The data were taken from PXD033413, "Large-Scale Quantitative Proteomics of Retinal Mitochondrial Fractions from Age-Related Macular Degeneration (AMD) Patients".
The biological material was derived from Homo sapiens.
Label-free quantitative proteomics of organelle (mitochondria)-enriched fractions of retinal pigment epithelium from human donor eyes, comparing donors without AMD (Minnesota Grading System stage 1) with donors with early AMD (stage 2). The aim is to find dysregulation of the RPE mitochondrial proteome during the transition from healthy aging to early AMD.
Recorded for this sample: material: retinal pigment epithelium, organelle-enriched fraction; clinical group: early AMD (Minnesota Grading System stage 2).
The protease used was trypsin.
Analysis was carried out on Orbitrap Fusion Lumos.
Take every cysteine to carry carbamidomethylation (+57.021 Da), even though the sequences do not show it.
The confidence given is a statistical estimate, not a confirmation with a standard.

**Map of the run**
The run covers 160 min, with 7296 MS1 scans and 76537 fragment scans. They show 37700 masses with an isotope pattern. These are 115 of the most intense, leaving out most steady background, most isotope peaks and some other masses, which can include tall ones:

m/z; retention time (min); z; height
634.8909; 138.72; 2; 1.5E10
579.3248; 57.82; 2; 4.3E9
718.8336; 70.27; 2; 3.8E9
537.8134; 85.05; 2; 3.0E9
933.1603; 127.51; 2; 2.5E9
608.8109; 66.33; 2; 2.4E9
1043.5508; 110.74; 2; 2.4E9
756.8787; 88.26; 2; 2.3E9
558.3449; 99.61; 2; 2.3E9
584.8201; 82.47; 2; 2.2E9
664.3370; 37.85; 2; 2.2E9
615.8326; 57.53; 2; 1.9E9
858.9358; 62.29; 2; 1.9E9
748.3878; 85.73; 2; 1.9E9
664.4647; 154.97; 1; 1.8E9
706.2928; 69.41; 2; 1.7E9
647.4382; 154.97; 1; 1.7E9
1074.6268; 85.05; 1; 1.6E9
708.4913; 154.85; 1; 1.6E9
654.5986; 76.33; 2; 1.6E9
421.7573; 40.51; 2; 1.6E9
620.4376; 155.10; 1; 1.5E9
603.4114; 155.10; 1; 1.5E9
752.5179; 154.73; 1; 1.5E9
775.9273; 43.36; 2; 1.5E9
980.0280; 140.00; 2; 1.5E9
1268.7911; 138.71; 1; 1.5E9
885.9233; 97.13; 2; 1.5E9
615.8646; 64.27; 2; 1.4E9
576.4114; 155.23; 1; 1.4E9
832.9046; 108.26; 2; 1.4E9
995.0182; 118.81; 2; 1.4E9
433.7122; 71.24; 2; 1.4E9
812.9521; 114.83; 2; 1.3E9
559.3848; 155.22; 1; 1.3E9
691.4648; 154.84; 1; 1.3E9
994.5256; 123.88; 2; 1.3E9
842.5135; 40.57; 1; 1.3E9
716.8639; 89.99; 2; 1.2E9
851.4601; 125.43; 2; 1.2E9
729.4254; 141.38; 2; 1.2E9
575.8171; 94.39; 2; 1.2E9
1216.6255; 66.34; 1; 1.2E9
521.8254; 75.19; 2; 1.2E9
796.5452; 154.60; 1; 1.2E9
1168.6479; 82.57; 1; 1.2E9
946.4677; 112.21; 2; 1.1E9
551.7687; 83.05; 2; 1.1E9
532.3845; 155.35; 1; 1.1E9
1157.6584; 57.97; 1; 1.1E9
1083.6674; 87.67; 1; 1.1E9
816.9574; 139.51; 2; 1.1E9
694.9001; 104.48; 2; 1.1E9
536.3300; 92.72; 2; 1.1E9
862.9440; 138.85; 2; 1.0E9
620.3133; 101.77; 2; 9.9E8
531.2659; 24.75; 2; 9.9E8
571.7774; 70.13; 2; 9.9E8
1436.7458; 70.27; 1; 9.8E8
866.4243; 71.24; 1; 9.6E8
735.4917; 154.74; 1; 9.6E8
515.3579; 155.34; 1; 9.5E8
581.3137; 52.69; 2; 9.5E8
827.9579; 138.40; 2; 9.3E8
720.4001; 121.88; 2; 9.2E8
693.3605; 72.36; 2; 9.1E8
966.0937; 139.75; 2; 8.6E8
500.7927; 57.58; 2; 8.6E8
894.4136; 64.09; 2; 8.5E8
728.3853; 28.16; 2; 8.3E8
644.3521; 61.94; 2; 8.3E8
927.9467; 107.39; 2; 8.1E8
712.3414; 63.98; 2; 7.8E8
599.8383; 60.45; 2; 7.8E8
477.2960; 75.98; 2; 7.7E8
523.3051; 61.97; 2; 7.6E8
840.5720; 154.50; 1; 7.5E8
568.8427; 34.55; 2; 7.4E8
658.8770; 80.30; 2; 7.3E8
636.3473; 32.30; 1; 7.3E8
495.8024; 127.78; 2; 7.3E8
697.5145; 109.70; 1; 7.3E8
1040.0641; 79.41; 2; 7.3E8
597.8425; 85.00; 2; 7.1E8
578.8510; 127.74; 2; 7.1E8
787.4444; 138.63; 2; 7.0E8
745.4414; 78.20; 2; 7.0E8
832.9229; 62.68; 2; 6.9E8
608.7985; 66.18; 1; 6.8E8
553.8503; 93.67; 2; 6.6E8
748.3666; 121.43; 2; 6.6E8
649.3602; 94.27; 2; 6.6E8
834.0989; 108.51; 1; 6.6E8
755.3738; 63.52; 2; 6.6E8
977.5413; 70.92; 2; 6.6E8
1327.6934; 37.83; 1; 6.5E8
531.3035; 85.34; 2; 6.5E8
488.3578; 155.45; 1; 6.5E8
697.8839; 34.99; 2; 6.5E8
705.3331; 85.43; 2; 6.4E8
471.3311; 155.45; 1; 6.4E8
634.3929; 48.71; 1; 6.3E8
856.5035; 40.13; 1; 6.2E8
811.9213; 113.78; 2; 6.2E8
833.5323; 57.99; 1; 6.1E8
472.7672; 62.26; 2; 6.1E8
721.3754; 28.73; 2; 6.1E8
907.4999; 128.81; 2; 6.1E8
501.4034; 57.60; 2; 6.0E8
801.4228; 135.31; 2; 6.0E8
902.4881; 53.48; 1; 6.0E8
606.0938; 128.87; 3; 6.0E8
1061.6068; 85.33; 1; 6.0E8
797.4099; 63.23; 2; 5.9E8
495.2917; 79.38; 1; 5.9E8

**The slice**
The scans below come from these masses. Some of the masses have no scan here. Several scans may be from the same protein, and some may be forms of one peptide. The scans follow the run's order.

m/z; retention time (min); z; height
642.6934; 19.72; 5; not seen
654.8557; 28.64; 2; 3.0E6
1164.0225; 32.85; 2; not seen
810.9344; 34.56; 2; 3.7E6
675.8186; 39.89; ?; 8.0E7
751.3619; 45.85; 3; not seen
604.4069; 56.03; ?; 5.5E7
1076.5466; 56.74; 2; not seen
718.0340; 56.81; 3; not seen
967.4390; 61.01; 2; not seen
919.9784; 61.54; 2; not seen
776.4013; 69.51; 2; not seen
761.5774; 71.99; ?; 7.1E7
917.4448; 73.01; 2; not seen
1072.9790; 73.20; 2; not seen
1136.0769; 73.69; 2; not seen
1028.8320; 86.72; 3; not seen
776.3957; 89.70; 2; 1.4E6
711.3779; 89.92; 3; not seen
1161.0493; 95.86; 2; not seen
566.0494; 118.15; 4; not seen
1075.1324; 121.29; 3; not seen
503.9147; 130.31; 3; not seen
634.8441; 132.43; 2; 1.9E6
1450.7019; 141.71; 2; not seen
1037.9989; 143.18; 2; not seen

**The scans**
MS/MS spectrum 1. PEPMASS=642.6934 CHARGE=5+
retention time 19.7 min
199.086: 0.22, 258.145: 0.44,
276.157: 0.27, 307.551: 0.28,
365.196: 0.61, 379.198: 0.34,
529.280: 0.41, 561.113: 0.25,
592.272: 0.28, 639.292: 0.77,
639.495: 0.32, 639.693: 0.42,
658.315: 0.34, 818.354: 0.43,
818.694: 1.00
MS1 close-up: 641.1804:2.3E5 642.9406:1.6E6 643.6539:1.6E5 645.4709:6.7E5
Match: no reliable match

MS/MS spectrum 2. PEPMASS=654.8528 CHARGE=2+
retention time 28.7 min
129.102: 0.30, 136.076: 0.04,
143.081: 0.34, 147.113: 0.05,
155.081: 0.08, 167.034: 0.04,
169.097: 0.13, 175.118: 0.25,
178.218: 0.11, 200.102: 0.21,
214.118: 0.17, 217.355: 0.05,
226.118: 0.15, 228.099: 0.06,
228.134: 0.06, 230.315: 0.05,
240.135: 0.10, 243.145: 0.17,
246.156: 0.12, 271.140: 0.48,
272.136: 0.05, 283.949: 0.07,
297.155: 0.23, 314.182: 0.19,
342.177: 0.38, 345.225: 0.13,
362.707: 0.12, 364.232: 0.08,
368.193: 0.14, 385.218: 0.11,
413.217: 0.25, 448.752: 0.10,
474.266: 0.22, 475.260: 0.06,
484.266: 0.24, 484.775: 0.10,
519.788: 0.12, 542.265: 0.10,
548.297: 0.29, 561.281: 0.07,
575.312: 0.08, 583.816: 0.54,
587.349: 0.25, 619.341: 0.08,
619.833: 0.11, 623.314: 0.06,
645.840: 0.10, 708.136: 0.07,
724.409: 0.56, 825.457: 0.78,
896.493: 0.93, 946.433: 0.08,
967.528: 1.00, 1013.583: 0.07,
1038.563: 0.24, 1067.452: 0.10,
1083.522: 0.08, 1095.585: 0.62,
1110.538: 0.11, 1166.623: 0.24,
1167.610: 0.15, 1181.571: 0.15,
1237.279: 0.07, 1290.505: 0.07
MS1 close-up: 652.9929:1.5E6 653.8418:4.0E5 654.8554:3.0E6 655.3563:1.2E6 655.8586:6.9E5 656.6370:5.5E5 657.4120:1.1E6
Match: AAAGAAATHLEVAR
Confidence: confident, 99%
Source protein: GPI-anchor transamidase component PIGS (PIGS, Q96S52)
Matched peaks:
- b2, 143.081
- y1, 175.118
- int AAG, 200.102
- b3, 214.118
- a4, 243.145
- y2, 246.156
- b4, 271.140
- a5, 314.182
- b5, 342.177
- y3, 345.225
- a6, 385.218
- b6, 413.217
- y8++, 448.752
- y4, 474.266
- y9-H2O++, 475.260
- y9++, 484.266
- y10++, 519.788
- y11++, 548.297
- y12++, 583.816
- y5, 587.349
- y13++, 619.341
- p-H2O++, 645.840
- y6, 724.409
- y7, 825.457
- y8, 896.493
- y9, 967.528
- y10, 1038.563
- y11, 1095.585
- y12, 1166.623

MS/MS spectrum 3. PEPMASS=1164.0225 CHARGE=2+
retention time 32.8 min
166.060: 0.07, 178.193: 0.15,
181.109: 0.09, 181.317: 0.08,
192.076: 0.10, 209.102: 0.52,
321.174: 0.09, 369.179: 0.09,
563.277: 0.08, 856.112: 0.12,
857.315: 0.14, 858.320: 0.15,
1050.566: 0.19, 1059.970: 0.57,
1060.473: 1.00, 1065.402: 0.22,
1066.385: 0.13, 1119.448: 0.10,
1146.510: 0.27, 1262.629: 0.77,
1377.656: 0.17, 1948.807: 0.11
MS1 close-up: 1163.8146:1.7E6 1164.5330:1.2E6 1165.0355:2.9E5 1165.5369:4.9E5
Match: AHPAAEEEDDPDRPIEFSSSK
Confidence: fairly confident, 90%
Source protein: Ubiquinol-cytochrome c reductase complex assembly factor 4 (UQCC4, Q4G0I0)
Matched peaks:
- a2, 181.109
- b2, 209.102
- y3, 321.174
- y19++, 1059.970
- y19++ 13C, 1060.473
- b10, 1065.402
- y11, 1262.629
- y12, 1377.656

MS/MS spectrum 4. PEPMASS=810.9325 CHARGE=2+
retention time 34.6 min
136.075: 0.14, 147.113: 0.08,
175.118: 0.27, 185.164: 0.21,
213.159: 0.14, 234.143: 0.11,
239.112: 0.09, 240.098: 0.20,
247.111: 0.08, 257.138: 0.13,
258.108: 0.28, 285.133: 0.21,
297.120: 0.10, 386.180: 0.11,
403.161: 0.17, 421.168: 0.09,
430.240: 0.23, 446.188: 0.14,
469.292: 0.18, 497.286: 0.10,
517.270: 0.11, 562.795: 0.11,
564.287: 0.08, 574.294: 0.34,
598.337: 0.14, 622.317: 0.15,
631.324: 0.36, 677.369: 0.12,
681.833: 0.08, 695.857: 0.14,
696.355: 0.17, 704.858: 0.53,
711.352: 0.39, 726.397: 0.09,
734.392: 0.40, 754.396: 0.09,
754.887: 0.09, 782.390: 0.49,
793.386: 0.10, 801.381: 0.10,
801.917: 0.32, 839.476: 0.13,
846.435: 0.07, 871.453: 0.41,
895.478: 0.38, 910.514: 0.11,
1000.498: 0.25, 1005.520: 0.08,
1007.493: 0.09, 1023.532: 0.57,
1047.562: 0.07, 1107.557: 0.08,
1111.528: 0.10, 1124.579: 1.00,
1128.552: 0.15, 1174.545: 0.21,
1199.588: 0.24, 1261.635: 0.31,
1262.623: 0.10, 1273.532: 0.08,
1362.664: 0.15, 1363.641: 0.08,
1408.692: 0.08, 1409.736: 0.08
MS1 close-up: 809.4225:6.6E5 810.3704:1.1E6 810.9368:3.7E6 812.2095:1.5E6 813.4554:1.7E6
Match: LVFHTQLAHGSPTGR
Confidence: confident, 99%
Source protein: PDZ domain-containing protein GIPC1 (GIPC1, O14908)
Matched peaks:
- y1, 175.118
- a2, 185.164
- b2, 213.159
- int HT, 239.112
- int FH-CO, 257.138
- int FH, 285.133
- int FHT, 386.180
- y4, 430.240
- a4, 469.292
- b4, 497.286
- y5, 517.270
- y11++, 562.795
- y6, 574.294
- b5, 598.337
- y12-H2O++, 622.317
- y12++, 631.324
- y13-H2O++, 695.857
- y13-H2O++ 13C, 696.355
- y13++, 704.858
- y7, 711.352
- b6, 726.397
- y14++, 754.396
- y8, 782.390
- p-H2O++, 801.917
- b7, 839.476
- y9, 895.478
- b8, 910.514
- y10-H2O, 1005.520
- y10, 1023.532
- b9, 1047.562
- y11-NH3, 1107.557
- y11, 1124.579
- y12, 1261.635
- y13, 1408.692
Probably mixed in: EQYAQEHGLNFQR, charge 2, m/z 810.38; its peaks: b2 258.108, b3 421.168, y4 564.287, y5 677.369, y6 734.392, y7 871.453, y8 1000.498, y9 1128.552, y10 1199.588

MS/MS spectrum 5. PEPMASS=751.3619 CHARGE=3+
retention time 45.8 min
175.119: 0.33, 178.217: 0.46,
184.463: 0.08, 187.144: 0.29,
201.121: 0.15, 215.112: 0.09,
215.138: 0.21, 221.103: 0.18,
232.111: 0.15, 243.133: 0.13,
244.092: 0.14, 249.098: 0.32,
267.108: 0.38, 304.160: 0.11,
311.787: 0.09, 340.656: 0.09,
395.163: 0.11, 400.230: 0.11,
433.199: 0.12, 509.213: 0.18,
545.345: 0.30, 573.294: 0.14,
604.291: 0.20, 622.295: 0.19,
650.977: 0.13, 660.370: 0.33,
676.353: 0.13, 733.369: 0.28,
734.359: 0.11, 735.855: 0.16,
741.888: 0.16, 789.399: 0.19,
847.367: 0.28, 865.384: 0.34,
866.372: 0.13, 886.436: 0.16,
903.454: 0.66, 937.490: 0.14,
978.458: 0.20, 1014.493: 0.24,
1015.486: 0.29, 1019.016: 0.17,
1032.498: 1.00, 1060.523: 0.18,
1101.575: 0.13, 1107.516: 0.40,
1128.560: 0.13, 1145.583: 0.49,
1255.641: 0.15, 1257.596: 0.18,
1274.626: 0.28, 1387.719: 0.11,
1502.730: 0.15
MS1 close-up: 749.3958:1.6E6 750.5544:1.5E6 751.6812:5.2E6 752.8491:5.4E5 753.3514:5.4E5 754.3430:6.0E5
Match: EHQNIQDLEIENEDLKER
Confidence: confident, 99%
Source protein: Uveal autoantigen with coiled-coil domains and ankyrin repeats (UACA, Q9BZF9)
Matched peaks:
- y1, 175.119
- int LE-CO, 215.138
- int LE, 243.133
- int QD, 244.092
- b2-H2O, 249.098
- b2, 267.108
- y2, 304.160
- b3, 395.163
- b7++, 433.199
- b4, 509.213
- y4, 545.345
- y9++, 573.294
- b5-H2O, 604.291
- b5, 622.295
- y5, 660.370
- y6, 789.399
- b7-H2O, 847.367
- b7, 865.384
- y7-NH3, 886.436
- y7, 903.454
- b8, 978.458
- y8-H2O, 1014.493
- y8-NH3, 1015.486
- y8, 1032.498
- b9, 1107.516
- y9-NH3, 1128.560
- y9, 1145.583
- y10-NH3, 1257.596
- y10, 1274.626
- y11, 1387.719
- y12, 1502.730

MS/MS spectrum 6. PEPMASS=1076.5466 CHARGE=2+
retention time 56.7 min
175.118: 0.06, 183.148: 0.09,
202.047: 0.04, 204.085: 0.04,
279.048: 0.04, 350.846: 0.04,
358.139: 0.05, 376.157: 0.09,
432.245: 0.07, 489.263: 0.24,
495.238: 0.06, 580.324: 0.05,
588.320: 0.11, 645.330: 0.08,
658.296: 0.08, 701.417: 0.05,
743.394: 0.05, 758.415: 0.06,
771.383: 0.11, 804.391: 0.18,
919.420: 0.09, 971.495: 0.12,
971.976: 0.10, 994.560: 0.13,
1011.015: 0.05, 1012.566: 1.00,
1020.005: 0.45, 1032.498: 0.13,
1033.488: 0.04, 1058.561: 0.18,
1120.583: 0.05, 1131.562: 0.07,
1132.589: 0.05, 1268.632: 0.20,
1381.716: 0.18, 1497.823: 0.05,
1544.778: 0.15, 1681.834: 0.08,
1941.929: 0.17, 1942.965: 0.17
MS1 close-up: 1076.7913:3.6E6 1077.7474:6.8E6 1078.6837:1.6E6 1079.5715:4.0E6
Match: IPPYHYIHVLDQNSNVSR
Confidence: confident, 99%
Source protein: Major vault protein (MVP, Q14764)
Matched peaks:
- y1, 175.118
- a2, 183.148
- int PPYHY, 658.296
- b6, 771.383
- y7, 804.391
- y8, 919.420
- y17-H2O++, 1011.015
- y17++, 1020.005
- y9, 1032.498
- b9, 1120.583
- y10, 1131.562
- y11, 1268.632
- y12, 1381.716
- y13, 1544.778
- y14, 1681.834
- y16, 1941.929

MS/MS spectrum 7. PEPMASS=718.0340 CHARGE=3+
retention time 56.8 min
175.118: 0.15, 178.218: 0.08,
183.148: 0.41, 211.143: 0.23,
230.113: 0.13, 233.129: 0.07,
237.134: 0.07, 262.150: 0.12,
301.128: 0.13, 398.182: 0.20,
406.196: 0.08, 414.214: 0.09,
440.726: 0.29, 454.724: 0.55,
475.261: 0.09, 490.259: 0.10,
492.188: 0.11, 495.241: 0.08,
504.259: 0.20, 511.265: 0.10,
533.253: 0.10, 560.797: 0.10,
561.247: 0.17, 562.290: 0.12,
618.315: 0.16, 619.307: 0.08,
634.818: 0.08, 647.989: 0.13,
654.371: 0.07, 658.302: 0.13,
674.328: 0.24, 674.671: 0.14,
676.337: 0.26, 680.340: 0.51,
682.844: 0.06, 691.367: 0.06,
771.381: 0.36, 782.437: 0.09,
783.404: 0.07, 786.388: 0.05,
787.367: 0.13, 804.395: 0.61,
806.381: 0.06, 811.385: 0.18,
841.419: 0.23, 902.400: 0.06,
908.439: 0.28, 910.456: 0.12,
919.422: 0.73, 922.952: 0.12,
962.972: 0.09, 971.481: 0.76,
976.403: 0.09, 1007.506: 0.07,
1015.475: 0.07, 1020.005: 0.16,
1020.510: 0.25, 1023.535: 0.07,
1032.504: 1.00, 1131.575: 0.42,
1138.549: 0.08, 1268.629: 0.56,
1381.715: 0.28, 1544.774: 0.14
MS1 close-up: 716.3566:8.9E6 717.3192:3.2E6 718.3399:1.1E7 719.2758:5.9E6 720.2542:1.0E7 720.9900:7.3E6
Same neutral mass as scan 6, at another charge and at about the same time. The peaks in common include scan 6's y7, y8, y9, y10, y11, y12, y13 and y17++.
Match: IPPYHYIHVLDQNSNVSR
Confidence: confident, 99%
Source protein: Major vault protein (MVP, Q14764)
Matched peaks:
- y1, 175.118
- a2, 183.148
- b2, 211.143
- int HV, 237.134
- y2, 262.150
- int YH, 301.128
- int PYH, 398.182
- int HYI, 414.214
- y4, 475.261
- b8++, 511.265
- b9++, 560.797
- int PYHY, 561.247
- y5, 562.290
- y11++, 634.818
- y16+++, 647.989
- int PYHYI, 674.328
- y6, 676.337
- y17+++, 680.340
- y12-NH3++, 682.844
- y12++, 691.367
- b6, 771.381
- y7-H2O, 786.388
- y7-NH3, 787.367
- y7, 804.395
- int PYHYIH, 811.385
- y14++, 841.419
- y8-NH3, 902.400
- y8, 919.422
- y15++, 922.952
- y16-NH3++, 962.972
- y16++, 971.481
- y9-NH3, 1015.475
- y17++, 1020.005
- y17++ 13C, 1020.510
- y9, 1032.504
- y10, 1131.575
- y11, 1268.629
- y12, 1381.715
- y13, 1544.774

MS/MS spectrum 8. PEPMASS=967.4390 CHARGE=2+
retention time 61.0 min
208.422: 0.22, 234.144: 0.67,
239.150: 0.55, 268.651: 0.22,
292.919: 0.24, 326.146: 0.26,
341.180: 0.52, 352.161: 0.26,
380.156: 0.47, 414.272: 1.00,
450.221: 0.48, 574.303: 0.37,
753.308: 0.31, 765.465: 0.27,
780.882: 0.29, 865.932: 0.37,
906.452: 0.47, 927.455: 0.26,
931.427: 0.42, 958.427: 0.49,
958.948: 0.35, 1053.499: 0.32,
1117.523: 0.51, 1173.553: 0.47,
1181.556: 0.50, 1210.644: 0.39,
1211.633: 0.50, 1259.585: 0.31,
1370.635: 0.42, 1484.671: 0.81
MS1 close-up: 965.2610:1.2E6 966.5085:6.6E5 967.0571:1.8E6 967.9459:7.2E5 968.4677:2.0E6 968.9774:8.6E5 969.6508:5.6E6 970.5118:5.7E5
Match: VRPYFNEFQGMDSESK
Confidence: fairly confident, 90%
Source protein: Roundabout homolog 2 (ROBO2, Q9HCK4)
Matched peaks:
- y2, 234.144
- b2-NH3, 239.150
- y4, 450.221
- y7, 753.308
- b7, 906.452
- p-H2O++, 958.427
- b8, 1053.499
- b9, 1181.556
- b12, 1484.671
Probably mixed in: GPNGASAGVAAQHSQCFAAWYGHCPGLK, charge 3, m/z 967.11; its peaks: b4 326.146, y4 414.272, y5 574.303, y9 1117.523

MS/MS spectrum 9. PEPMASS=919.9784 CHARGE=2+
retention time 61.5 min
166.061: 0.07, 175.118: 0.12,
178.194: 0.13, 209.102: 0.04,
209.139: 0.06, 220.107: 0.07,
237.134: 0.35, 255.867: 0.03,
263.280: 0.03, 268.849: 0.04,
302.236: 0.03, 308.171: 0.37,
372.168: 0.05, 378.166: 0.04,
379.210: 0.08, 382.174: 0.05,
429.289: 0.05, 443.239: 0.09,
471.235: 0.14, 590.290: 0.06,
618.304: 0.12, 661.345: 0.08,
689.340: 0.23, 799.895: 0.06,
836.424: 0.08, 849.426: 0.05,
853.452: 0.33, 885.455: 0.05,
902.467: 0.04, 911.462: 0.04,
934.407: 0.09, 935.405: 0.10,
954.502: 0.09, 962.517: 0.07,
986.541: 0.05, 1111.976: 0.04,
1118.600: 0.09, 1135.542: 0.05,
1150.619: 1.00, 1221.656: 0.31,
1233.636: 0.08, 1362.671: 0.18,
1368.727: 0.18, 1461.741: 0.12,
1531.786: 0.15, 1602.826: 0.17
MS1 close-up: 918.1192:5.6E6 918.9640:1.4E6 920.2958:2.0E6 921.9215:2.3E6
Match: VHAYFAPVTPPPSVGGSR
Confidence: fairly confident, 90%
Source protein: F-box/LRR-repeat protein 20 (FBXL20, Q96IG2)
Matched peaks:
- y1, 175.118
- int HA, 209.102
- a2, 209.139
- b2, 237.134
- b3, 308.171
- int HAY, 372.168
- int AYF, 382.174
- a4, 443.239
- b4, 471.235
- b5, 618.304
- a6, 661.345
- b6, 689.340
- y9-NH3, 836.424
- y9, 853.452
- b8, 885.455
- p-NH3++, 911.462
- y10, 954.502
- y12, 1150.619
- y13, 1221.656
- y14, 1368.727
- y15, 1531.786
- y16, 1602.826

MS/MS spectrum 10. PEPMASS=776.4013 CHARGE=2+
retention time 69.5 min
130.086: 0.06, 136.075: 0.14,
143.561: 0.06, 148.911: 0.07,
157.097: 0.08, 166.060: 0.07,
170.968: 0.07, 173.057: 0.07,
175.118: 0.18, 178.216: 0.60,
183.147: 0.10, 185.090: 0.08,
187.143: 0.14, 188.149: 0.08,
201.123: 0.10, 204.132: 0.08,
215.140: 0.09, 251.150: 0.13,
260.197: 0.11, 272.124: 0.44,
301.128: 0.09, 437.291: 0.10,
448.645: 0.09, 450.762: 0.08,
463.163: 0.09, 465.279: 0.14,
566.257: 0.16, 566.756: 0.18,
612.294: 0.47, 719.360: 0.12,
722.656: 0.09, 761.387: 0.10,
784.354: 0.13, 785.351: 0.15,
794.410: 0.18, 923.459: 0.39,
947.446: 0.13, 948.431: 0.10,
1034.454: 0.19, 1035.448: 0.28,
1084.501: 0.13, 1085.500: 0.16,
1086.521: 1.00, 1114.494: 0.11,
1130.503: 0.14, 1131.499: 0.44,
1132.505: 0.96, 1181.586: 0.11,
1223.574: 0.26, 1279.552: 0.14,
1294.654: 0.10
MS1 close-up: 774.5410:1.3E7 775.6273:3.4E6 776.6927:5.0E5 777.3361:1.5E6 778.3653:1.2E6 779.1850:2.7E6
Match: LTIHYENGFTISR isolated at M+1
Confidence: confident, 99%
Source protein: Beta-2-syntrophin (SNTB2, Q13425)
Matched peaks:
- immonium Y, 136.075
- y1, 175.118
- a2, 187.143
- b2, 215.140
- b4, 465.279
- y10++, 612.294
- y12++, 719.360
- y7, 794.410
- y8, 923.459
- y9, 1086.521
- y10, 1223.574

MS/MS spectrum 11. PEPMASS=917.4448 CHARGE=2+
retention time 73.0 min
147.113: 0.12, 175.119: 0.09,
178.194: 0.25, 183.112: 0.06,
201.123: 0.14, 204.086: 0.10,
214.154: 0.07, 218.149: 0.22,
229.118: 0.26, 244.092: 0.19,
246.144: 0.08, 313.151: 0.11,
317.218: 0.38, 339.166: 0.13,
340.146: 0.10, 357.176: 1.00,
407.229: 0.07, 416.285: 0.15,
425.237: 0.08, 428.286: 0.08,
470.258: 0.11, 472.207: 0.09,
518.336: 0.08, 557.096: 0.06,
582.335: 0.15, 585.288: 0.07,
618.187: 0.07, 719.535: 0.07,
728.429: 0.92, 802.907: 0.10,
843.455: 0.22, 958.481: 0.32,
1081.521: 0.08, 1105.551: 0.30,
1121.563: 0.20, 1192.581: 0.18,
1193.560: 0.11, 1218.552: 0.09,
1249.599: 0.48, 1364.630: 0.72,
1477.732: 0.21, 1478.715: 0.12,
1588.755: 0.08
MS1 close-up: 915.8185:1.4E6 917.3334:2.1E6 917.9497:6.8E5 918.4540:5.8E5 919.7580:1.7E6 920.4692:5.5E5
Match: LDQLDGSFDDPNTVVAK
Confidence: confident, 99%
Source protein: Protein Hook homolog 1 (HOOK1, Q9UJC3)
Matched peaks:
- y1, 147.113
- a2, 201.123
- y2, 218.149
- b2, 229.118
- int DQ, 244.092
- int PNT, 313.151
- y3, 317.218
- b3-H2O, 339.166
- b3-NH3, 340.146
- b3, 357.176
- y4, 416.285
- b4, 470.258
- b5, 585.288
- y7, 728.429
- y8, 843.455
- y9, 958.481
- y10, 1105.551
- y11, 1192.581
- y12, 1249.599
- y13, 1364.630
- y15-NH3, 1588.755

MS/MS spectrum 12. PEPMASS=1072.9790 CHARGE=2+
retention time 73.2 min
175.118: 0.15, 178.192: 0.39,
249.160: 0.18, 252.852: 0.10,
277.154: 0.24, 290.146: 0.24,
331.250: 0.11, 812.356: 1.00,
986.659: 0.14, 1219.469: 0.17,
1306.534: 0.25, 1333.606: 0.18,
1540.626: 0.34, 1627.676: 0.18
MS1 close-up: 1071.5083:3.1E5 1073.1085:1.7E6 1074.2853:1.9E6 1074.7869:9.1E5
Match: LYLQSPHSYEDPYFDDR
Confidence: confident, 99%
Source protein: Plakophilin-4 (PKP4, Q99569)
Matched peaks:
- y1, 175.118
- a2, 249.160
- b2, 277.154
- y2, 290.146
- y6, 812.356
- y9, 1219.469
- y10, 1306.534
- b11, 1333.606
- y12, 1540.626
- y13, 1627.676

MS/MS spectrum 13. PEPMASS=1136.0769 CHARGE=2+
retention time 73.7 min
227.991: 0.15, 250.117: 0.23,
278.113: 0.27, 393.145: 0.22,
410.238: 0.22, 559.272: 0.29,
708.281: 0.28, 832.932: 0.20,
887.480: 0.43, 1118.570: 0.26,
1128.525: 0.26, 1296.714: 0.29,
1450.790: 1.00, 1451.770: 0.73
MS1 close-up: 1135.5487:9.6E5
Match: NYDLSDLPGPPSKPQVTDVTK
Confidence: fairly confident, 90%
Source protein: Roundabout homolog 2 (ROBO2, Q9HCK4)
Matched peaks:
- a2, 250.117
- b2, 278.113
- b3, 393.145
- int PPSK, 410.238
- b6, 708.281
- y8, 887.480
- y12, 1296.714
- y14, 1450.790

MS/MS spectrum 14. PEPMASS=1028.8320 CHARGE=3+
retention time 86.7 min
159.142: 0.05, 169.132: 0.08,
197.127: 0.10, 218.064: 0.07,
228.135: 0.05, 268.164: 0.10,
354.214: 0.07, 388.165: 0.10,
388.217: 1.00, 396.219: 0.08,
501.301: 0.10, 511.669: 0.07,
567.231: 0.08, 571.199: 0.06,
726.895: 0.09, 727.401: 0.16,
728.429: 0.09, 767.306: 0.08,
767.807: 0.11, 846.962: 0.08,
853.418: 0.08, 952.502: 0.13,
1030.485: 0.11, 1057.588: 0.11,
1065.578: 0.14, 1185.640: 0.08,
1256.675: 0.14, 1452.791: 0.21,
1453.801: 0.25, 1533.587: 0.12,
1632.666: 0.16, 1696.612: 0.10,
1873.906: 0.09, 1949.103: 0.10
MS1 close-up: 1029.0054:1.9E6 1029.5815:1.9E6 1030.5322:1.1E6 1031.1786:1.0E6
Match: LDEDSGKADSDVADDVPVAQETVQVIPGSK
Confidence: fairly confident, 90%
Source protein: Oxysterol-binding protein-related protein 2 (OSBPL2, Q9H1P3)
Matched peaks:
- int VP-CO, 169.132
- int VP, 197.127
- int VQ, 228.135
- int PVA, 268.164
- y4, 388.217
- int PVAQ, 396.219
- y5, 501.301
- b11++, 567.231
- y14++, 726.895
- y7, 728.429
- b15++, 767.306
- b15++ 13C, 767.807
- y10, 1057.588
- y11, 1185.640
- y12, 1256.675
- y14, 1452.791
- y14 13C, 1453.801
- b15, 1533.587
- b16, 1632.666

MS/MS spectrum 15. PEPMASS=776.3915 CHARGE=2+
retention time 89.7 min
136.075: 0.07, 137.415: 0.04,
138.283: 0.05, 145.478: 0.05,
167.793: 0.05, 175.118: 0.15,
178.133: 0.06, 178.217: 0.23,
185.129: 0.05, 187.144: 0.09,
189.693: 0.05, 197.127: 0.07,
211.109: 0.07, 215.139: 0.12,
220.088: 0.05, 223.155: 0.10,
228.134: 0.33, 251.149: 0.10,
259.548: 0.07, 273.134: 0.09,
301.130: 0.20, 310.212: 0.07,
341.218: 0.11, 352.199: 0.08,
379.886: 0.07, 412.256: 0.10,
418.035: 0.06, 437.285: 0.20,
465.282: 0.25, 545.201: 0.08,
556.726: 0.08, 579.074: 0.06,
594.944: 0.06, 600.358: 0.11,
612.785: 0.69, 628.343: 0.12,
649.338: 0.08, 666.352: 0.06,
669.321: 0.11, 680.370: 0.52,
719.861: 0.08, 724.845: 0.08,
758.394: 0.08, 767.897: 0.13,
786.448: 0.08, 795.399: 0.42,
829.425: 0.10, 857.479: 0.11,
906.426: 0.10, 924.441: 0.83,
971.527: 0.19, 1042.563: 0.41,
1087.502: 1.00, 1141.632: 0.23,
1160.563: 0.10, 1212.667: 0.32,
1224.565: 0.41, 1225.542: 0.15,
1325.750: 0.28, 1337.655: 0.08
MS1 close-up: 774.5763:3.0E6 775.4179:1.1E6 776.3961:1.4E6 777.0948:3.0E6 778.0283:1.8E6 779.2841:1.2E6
Match: LTIHYEN[+0.9840]GFTISR
Confidence: confident, 99%
Source protein: Beta-2-syntrophin (SNTB2, Q13425)
Matched peaks:
- immonium Y, 136.075
- y1, 175.118
- a2, 187.144
- b2-H2O, 197.127
- b2, 215.139
- int IH-CO, 223.155
- int IH, 251.149
- int HY-CO, 273.134
- int HY, 301.130
- b3-H2O, 310.212
- int TIH, 352.199
- a4, 437.285
- b4, 465.282
- int HYEN[+0.9840], 545.201
- y10++, 612.785
- b5, 628.343
- y11++, 669.321
- y6, 680.370
- y7, 795.399
- y8-H2O, 906.426
- y8, 924.441
- y9, 1087.502
- y10, 1224.565
- y11, 1337.655

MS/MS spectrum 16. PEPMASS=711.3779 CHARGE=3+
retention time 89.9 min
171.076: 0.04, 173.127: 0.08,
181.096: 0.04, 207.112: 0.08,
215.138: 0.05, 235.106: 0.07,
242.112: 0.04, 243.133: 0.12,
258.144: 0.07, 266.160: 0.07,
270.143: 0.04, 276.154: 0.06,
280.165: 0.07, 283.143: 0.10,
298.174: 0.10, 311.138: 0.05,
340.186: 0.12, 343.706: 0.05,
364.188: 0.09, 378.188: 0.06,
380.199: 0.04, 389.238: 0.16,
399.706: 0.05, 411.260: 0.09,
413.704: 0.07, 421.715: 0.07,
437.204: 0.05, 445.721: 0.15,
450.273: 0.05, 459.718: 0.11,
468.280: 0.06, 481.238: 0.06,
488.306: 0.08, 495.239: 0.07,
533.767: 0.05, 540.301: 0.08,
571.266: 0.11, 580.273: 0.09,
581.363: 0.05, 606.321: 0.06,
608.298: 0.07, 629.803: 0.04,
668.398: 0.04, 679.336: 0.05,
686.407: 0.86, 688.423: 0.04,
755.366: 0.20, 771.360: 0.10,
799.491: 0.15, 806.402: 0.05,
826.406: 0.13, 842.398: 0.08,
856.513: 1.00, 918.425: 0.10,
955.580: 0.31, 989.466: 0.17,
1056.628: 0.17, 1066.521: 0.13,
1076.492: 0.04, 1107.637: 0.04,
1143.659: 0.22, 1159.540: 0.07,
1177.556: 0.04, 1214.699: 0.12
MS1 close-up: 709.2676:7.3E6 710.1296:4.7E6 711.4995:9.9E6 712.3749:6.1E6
Match: HKGGPMFYASTVGLPTVLEK
Confidence: confident, 99%
Source protein: Peroxisomal bifunctional enzyme (EHHADH, Q08426)
Matched peaks:
- int YA-CO, 207.112
- int LE-CO, 215.138
- int YA, 235.106
- int LE, 243.133
- y2-H2O, 258.144
- b2, 266.160
- y2, 276.154
- int PTV-H2O, 280.165
- int FY-CO, 283.143
- int PTV, 298.174
- int FY, 311.138
- y6++, 343.706
- b7++, 378.188
- b4, 380.199
- y3, 389.238
- int LPTV, 411.260
- b8++, 459.718
- y4, 488.306
- b9++, 495.239
- int PTVLE, 540.301
- b11-H2O++, 580.273
- b6, 608.298
- b12-H2O++, 629.803
- y6-H2O, 668.398
- y6, 686.407
- b7, 755.366
- y7, 799.491
- y8, 856.513
- b8, 918.425
- y9, 955.580
- b9, 989.466
- y10, 1056.628
- b10, 1076.492
- y11, 1143.659
- b11-H2O, 1159.540
- b11, 1177.556
- y12, 1214.699

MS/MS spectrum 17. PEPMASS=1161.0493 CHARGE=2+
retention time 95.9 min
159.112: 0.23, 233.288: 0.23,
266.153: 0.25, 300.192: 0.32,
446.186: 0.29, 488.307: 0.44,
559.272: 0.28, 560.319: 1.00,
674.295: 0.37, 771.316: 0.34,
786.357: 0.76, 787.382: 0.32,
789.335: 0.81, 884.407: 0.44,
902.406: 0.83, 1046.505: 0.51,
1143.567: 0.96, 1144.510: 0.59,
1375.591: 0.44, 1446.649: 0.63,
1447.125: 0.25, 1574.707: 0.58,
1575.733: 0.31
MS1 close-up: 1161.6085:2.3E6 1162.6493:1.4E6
Match: SVLYGNLGAASCTLQGPQFGSHG
Confidence: tentative, 60%
Source protein: tRNA pseudouridine synthase-like 1 (PUSL1, Q8N0Z8), if the peptide is right
Matched peaks:
- a2, 159.112
- b3, 300.192
- y8, 786.357
- y14, 1446.649
- y16, 1574.707

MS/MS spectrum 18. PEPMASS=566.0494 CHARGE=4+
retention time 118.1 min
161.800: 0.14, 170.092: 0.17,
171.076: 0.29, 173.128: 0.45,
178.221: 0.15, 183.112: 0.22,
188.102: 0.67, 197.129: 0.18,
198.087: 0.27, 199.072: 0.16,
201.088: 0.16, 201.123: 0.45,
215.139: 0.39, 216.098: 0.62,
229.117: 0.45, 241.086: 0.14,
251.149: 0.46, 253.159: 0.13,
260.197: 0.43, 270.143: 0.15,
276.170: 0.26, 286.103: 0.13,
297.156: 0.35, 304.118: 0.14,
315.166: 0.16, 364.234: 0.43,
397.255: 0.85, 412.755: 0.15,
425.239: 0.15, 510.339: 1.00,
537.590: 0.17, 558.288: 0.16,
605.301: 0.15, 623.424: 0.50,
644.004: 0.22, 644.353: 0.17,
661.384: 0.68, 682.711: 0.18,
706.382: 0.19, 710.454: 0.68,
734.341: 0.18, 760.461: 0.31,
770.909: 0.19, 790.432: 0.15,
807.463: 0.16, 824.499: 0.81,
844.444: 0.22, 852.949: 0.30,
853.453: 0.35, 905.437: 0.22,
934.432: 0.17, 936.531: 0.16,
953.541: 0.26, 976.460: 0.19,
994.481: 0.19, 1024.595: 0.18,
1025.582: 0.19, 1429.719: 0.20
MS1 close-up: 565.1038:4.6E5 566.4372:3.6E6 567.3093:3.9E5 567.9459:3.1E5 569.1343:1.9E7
Match: NTVEIFKFEEAENSLLHLK
Confidence: confident, 99%
Source protein: Serum paraoxonase/arylesterase 2 (PON2, Q15165)
Matched peaks:
- int TV-CO, 173.128
- int TV-H2O, 183.112
- a2, 188.102
- b2-H2O, 198.087
- b2-NH3, 199.072
- int EA, 201.088
- int TV, 201.123
- b2, 216.098
- int VE, 229.117
- int LH, 251.149
- y2, 260.197
- int FK, 276.170
- b3-H2O, 297.156
- b3, 315.166
- int LLH, 364.234
- y3, 397.255
- y7++, 412.755
- y4, 510.339
- y5, 623.424
- y6, 710.454
- y13-NH3++, 770.909
- y7, 824.499
- y14-NH3++, 844.444
- y14++, 852.949
- y14++ 13C, 853.453
- y8, 953.541
- y12, 1429.719

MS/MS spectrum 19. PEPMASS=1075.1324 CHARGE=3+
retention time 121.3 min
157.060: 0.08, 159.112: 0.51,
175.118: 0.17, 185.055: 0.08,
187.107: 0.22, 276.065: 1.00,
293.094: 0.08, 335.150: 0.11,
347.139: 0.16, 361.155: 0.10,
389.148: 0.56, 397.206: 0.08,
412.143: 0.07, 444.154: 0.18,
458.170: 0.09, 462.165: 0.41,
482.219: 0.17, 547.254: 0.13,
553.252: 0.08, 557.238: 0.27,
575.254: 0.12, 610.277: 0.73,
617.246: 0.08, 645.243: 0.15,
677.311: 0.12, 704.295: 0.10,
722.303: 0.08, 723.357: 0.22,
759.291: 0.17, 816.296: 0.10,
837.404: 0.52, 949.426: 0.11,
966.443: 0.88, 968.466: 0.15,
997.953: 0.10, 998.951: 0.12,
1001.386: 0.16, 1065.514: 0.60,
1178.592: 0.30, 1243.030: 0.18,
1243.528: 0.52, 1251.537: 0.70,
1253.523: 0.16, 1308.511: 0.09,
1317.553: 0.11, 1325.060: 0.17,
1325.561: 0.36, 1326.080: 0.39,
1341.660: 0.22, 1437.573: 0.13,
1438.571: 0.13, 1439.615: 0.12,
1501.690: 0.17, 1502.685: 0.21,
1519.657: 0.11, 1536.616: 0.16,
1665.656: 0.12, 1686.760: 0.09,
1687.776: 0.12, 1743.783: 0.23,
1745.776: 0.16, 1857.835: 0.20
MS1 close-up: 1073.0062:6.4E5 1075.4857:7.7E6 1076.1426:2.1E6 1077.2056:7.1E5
Match: SVCDLFPSYCHNGGQCYLVENIGAFCR
Confidence: confident, 99%
Source protein: Chondroitin sulfate proteoglycan 5 (CSPG5, O95196)
Matched peaks:
- a2, 159.112
- y1, 175.118
- b2, 187.107
- int CD, 276.065
- y2, 335.150
- b3, 347.139
- int CDL, 389.148
- b4-H2O, 444.154
- b4, 462.165
- y3, 482.219
- a5, 547.254
- y4, 553.252
- b5-H2O, 557.238
- b5, 575.254
- y5, 610.277
- int PSYCH, 645.243
- b6-H2O, 704.295
- y6, 723.357
- int PSYCHN, 759.291
- y7, 837.404
- y8-NH3, 949.426
- y8, 966.443
- y17++, 997.953
- y9, 1065.514
- y10, 1178.592
- y21-NH3++, 1243.030
- y21++, 1251.537
- y22++, 1325.060
- y22++ 13C, 1325.561
- y11, 1341.660
- y12, 1501.690
- y12 13C, 1502.685
- y14, 1686.760
- y14 13C, 1687.776
- y15, 1743.783
- y16, 1857.835

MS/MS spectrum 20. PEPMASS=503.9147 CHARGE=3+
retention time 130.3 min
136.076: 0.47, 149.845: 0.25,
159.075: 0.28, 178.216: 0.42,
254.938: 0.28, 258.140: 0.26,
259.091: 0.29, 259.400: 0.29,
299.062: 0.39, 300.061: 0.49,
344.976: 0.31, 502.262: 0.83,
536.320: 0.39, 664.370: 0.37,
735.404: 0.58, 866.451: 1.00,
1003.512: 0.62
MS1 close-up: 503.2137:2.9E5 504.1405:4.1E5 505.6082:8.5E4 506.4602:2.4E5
Match: MDFIHMAQFLTR
Confidence: fairly confident, 90%
Source protein: TBC1 domain family member 14 (TBC1D14, Q9P2M4)
Matched peaks:
- y8++, 502.262
- y4, 536.320
- y5, 664.370
- y6, 735.404
- y7, 866.451
- y8, 1003.512

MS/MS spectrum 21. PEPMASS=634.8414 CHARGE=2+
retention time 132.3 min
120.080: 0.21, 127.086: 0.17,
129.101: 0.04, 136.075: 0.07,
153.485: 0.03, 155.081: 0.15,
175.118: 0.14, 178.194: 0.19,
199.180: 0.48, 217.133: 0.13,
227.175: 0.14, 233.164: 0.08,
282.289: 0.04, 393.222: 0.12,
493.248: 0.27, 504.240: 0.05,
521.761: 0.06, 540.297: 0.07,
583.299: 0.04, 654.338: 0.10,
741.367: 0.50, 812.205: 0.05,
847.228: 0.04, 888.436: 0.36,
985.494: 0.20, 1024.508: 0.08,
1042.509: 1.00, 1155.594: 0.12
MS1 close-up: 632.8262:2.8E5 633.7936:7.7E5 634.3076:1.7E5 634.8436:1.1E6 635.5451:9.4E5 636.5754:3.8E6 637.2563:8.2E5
Match: ILGPFSNFFAR
Confidence: confident, 99%
Source protein: TBC1 domain family member 14 (TBC1D14, Q9P2M4)
Matched peaks:
- immonium F, 120.080
- int GP-CO, 127.086
- int GP, 155.081
- y1, 175.118
- a2, 199.180
- b2, 227.175
- y3, 393.222
- y8++, 493.248
- y9++, 521.761
- y4, 540.297
- y5, 654.338
- y6, 741.367
- y7, 888.436
- y8, 985.494
- y9-H2O, 1024.508
- y9, 1042.509
- y10, 1155.594

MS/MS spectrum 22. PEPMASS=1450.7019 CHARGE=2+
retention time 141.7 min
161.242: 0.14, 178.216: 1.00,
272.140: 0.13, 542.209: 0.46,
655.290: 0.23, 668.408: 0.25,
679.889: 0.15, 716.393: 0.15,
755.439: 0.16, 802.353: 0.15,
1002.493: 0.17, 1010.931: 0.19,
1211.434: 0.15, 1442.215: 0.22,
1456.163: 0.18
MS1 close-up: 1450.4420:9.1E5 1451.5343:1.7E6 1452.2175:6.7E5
Match: [-17.0265]-QDSIDLFLGNYSVDELESHSPLSVPR
Confidence: tentative, 60%
Source protein: Phosphatidylinositol-3-phosphatase SAC1 (SACM1L, Q9NTJ5), if the peptide is right
Matched peaks:
- b5, 542.209
- b6, 655.290
- y6, 668.408
- y7, 755.439
- b7, 802.353

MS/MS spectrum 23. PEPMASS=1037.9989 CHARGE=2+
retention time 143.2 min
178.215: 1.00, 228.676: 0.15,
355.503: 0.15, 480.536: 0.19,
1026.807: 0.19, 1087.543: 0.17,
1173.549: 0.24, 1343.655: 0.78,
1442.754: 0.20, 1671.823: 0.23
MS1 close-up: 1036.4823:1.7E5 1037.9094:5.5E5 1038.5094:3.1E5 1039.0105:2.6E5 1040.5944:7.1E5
Match: GSCVTQVGLLESVYEMFR
Confidence: tentative, 60%
Source protein: DNA-dependent protein kinase catalytic subunit (PRKDC, P78527), if the peptide is right
Matched peaks:
- y9, 1173.549
- y11, 1343.655
- y12, 1442.754
- y14, 1671.823

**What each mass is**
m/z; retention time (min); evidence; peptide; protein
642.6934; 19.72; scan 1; no label; -
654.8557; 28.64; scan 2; AAAGAAATHLEVAR; PIGS
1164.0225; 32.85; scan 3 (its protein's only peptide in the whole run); AHPAAEEEDDPDRPIEFSSSK; UQCC4 (rests on one peptide)
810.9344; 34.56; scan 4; LVFHTQLAHGSPTGR; GIPC1
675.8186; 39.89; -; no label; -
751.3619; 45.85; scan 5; EHQNIQDLEIENEDLKER; UACA
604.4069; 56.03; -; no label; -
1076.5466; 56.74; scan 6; IPPYHYIHVLDQNSNVSR; MVP
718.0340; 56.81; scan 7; IPPYHYIHVLDQNSNVSR; MVP
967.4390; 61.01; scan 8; VRPYFNEFQGMDSESK; ROBO2
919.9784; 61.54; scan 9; VHAYFAPVTPPPSVGGSR; FBXL20
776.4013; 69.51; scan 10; LTIHYENGFTISR isolated at M+1; SNTB2
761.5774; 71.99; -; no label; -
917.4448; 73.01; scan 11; LDQLDGSFDDPNTVVAK; HOOK1
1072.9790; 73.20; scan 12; LYLQSPHSYEDPYFDDR; PKP4
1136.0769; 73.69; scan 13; NYDLSDLPGPPSKPQVTDVTK; ROBO2
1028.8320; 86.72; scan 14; LDEDSGKADSDVADDVPVAQETVQVIPGSK; OSBPL2
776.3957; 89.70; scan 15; LTIHYEN[+0.9840]GFTISR; SNTB2
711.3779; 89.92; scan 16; HKGGPMFYASTVGLPTVLEK; EHHADH
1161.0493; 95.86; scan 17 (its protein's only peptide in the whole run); SVLYGNLGAASCTLQGPQFGSHG (uncertain); PUSL1, if the peptide is right (rests on one peptide)
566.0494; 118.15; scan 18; NTVEIFKFEEAENSLLHLK; PON2
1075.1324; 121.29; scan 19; SVCDLFPSYCHNGGQCYLVENIGAFCR; CSPG5
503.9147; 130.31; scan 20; MDFIHMAQFLTR; TBC1D14
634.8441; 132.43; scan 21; ILGPFSNFFAR; TBC1D14
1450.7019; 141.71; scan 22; [-17.0265]-QDSIDLFLGNYSVDELESHSPLSVPR (uncertain); SACM1L, if the peptide is right
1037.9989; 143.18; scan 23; GSCVTQVGLLESVYEMFR (uncertain); PRKDC, if the peptide is right

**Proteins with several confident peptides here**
- Scans 8 and 13: 2 peptides of Roundabout homolog 2 (ROBO2, Q9HCK4). These scans cover residues 515-535 and 712-727 of its 1378 residues.
- Scans 20 and 21: 2 peptides of TBC1 domain family member 14 (TBC1D14, Q9P2M4). These scans cover residues 231-241 and 633-644 of its 693 residues.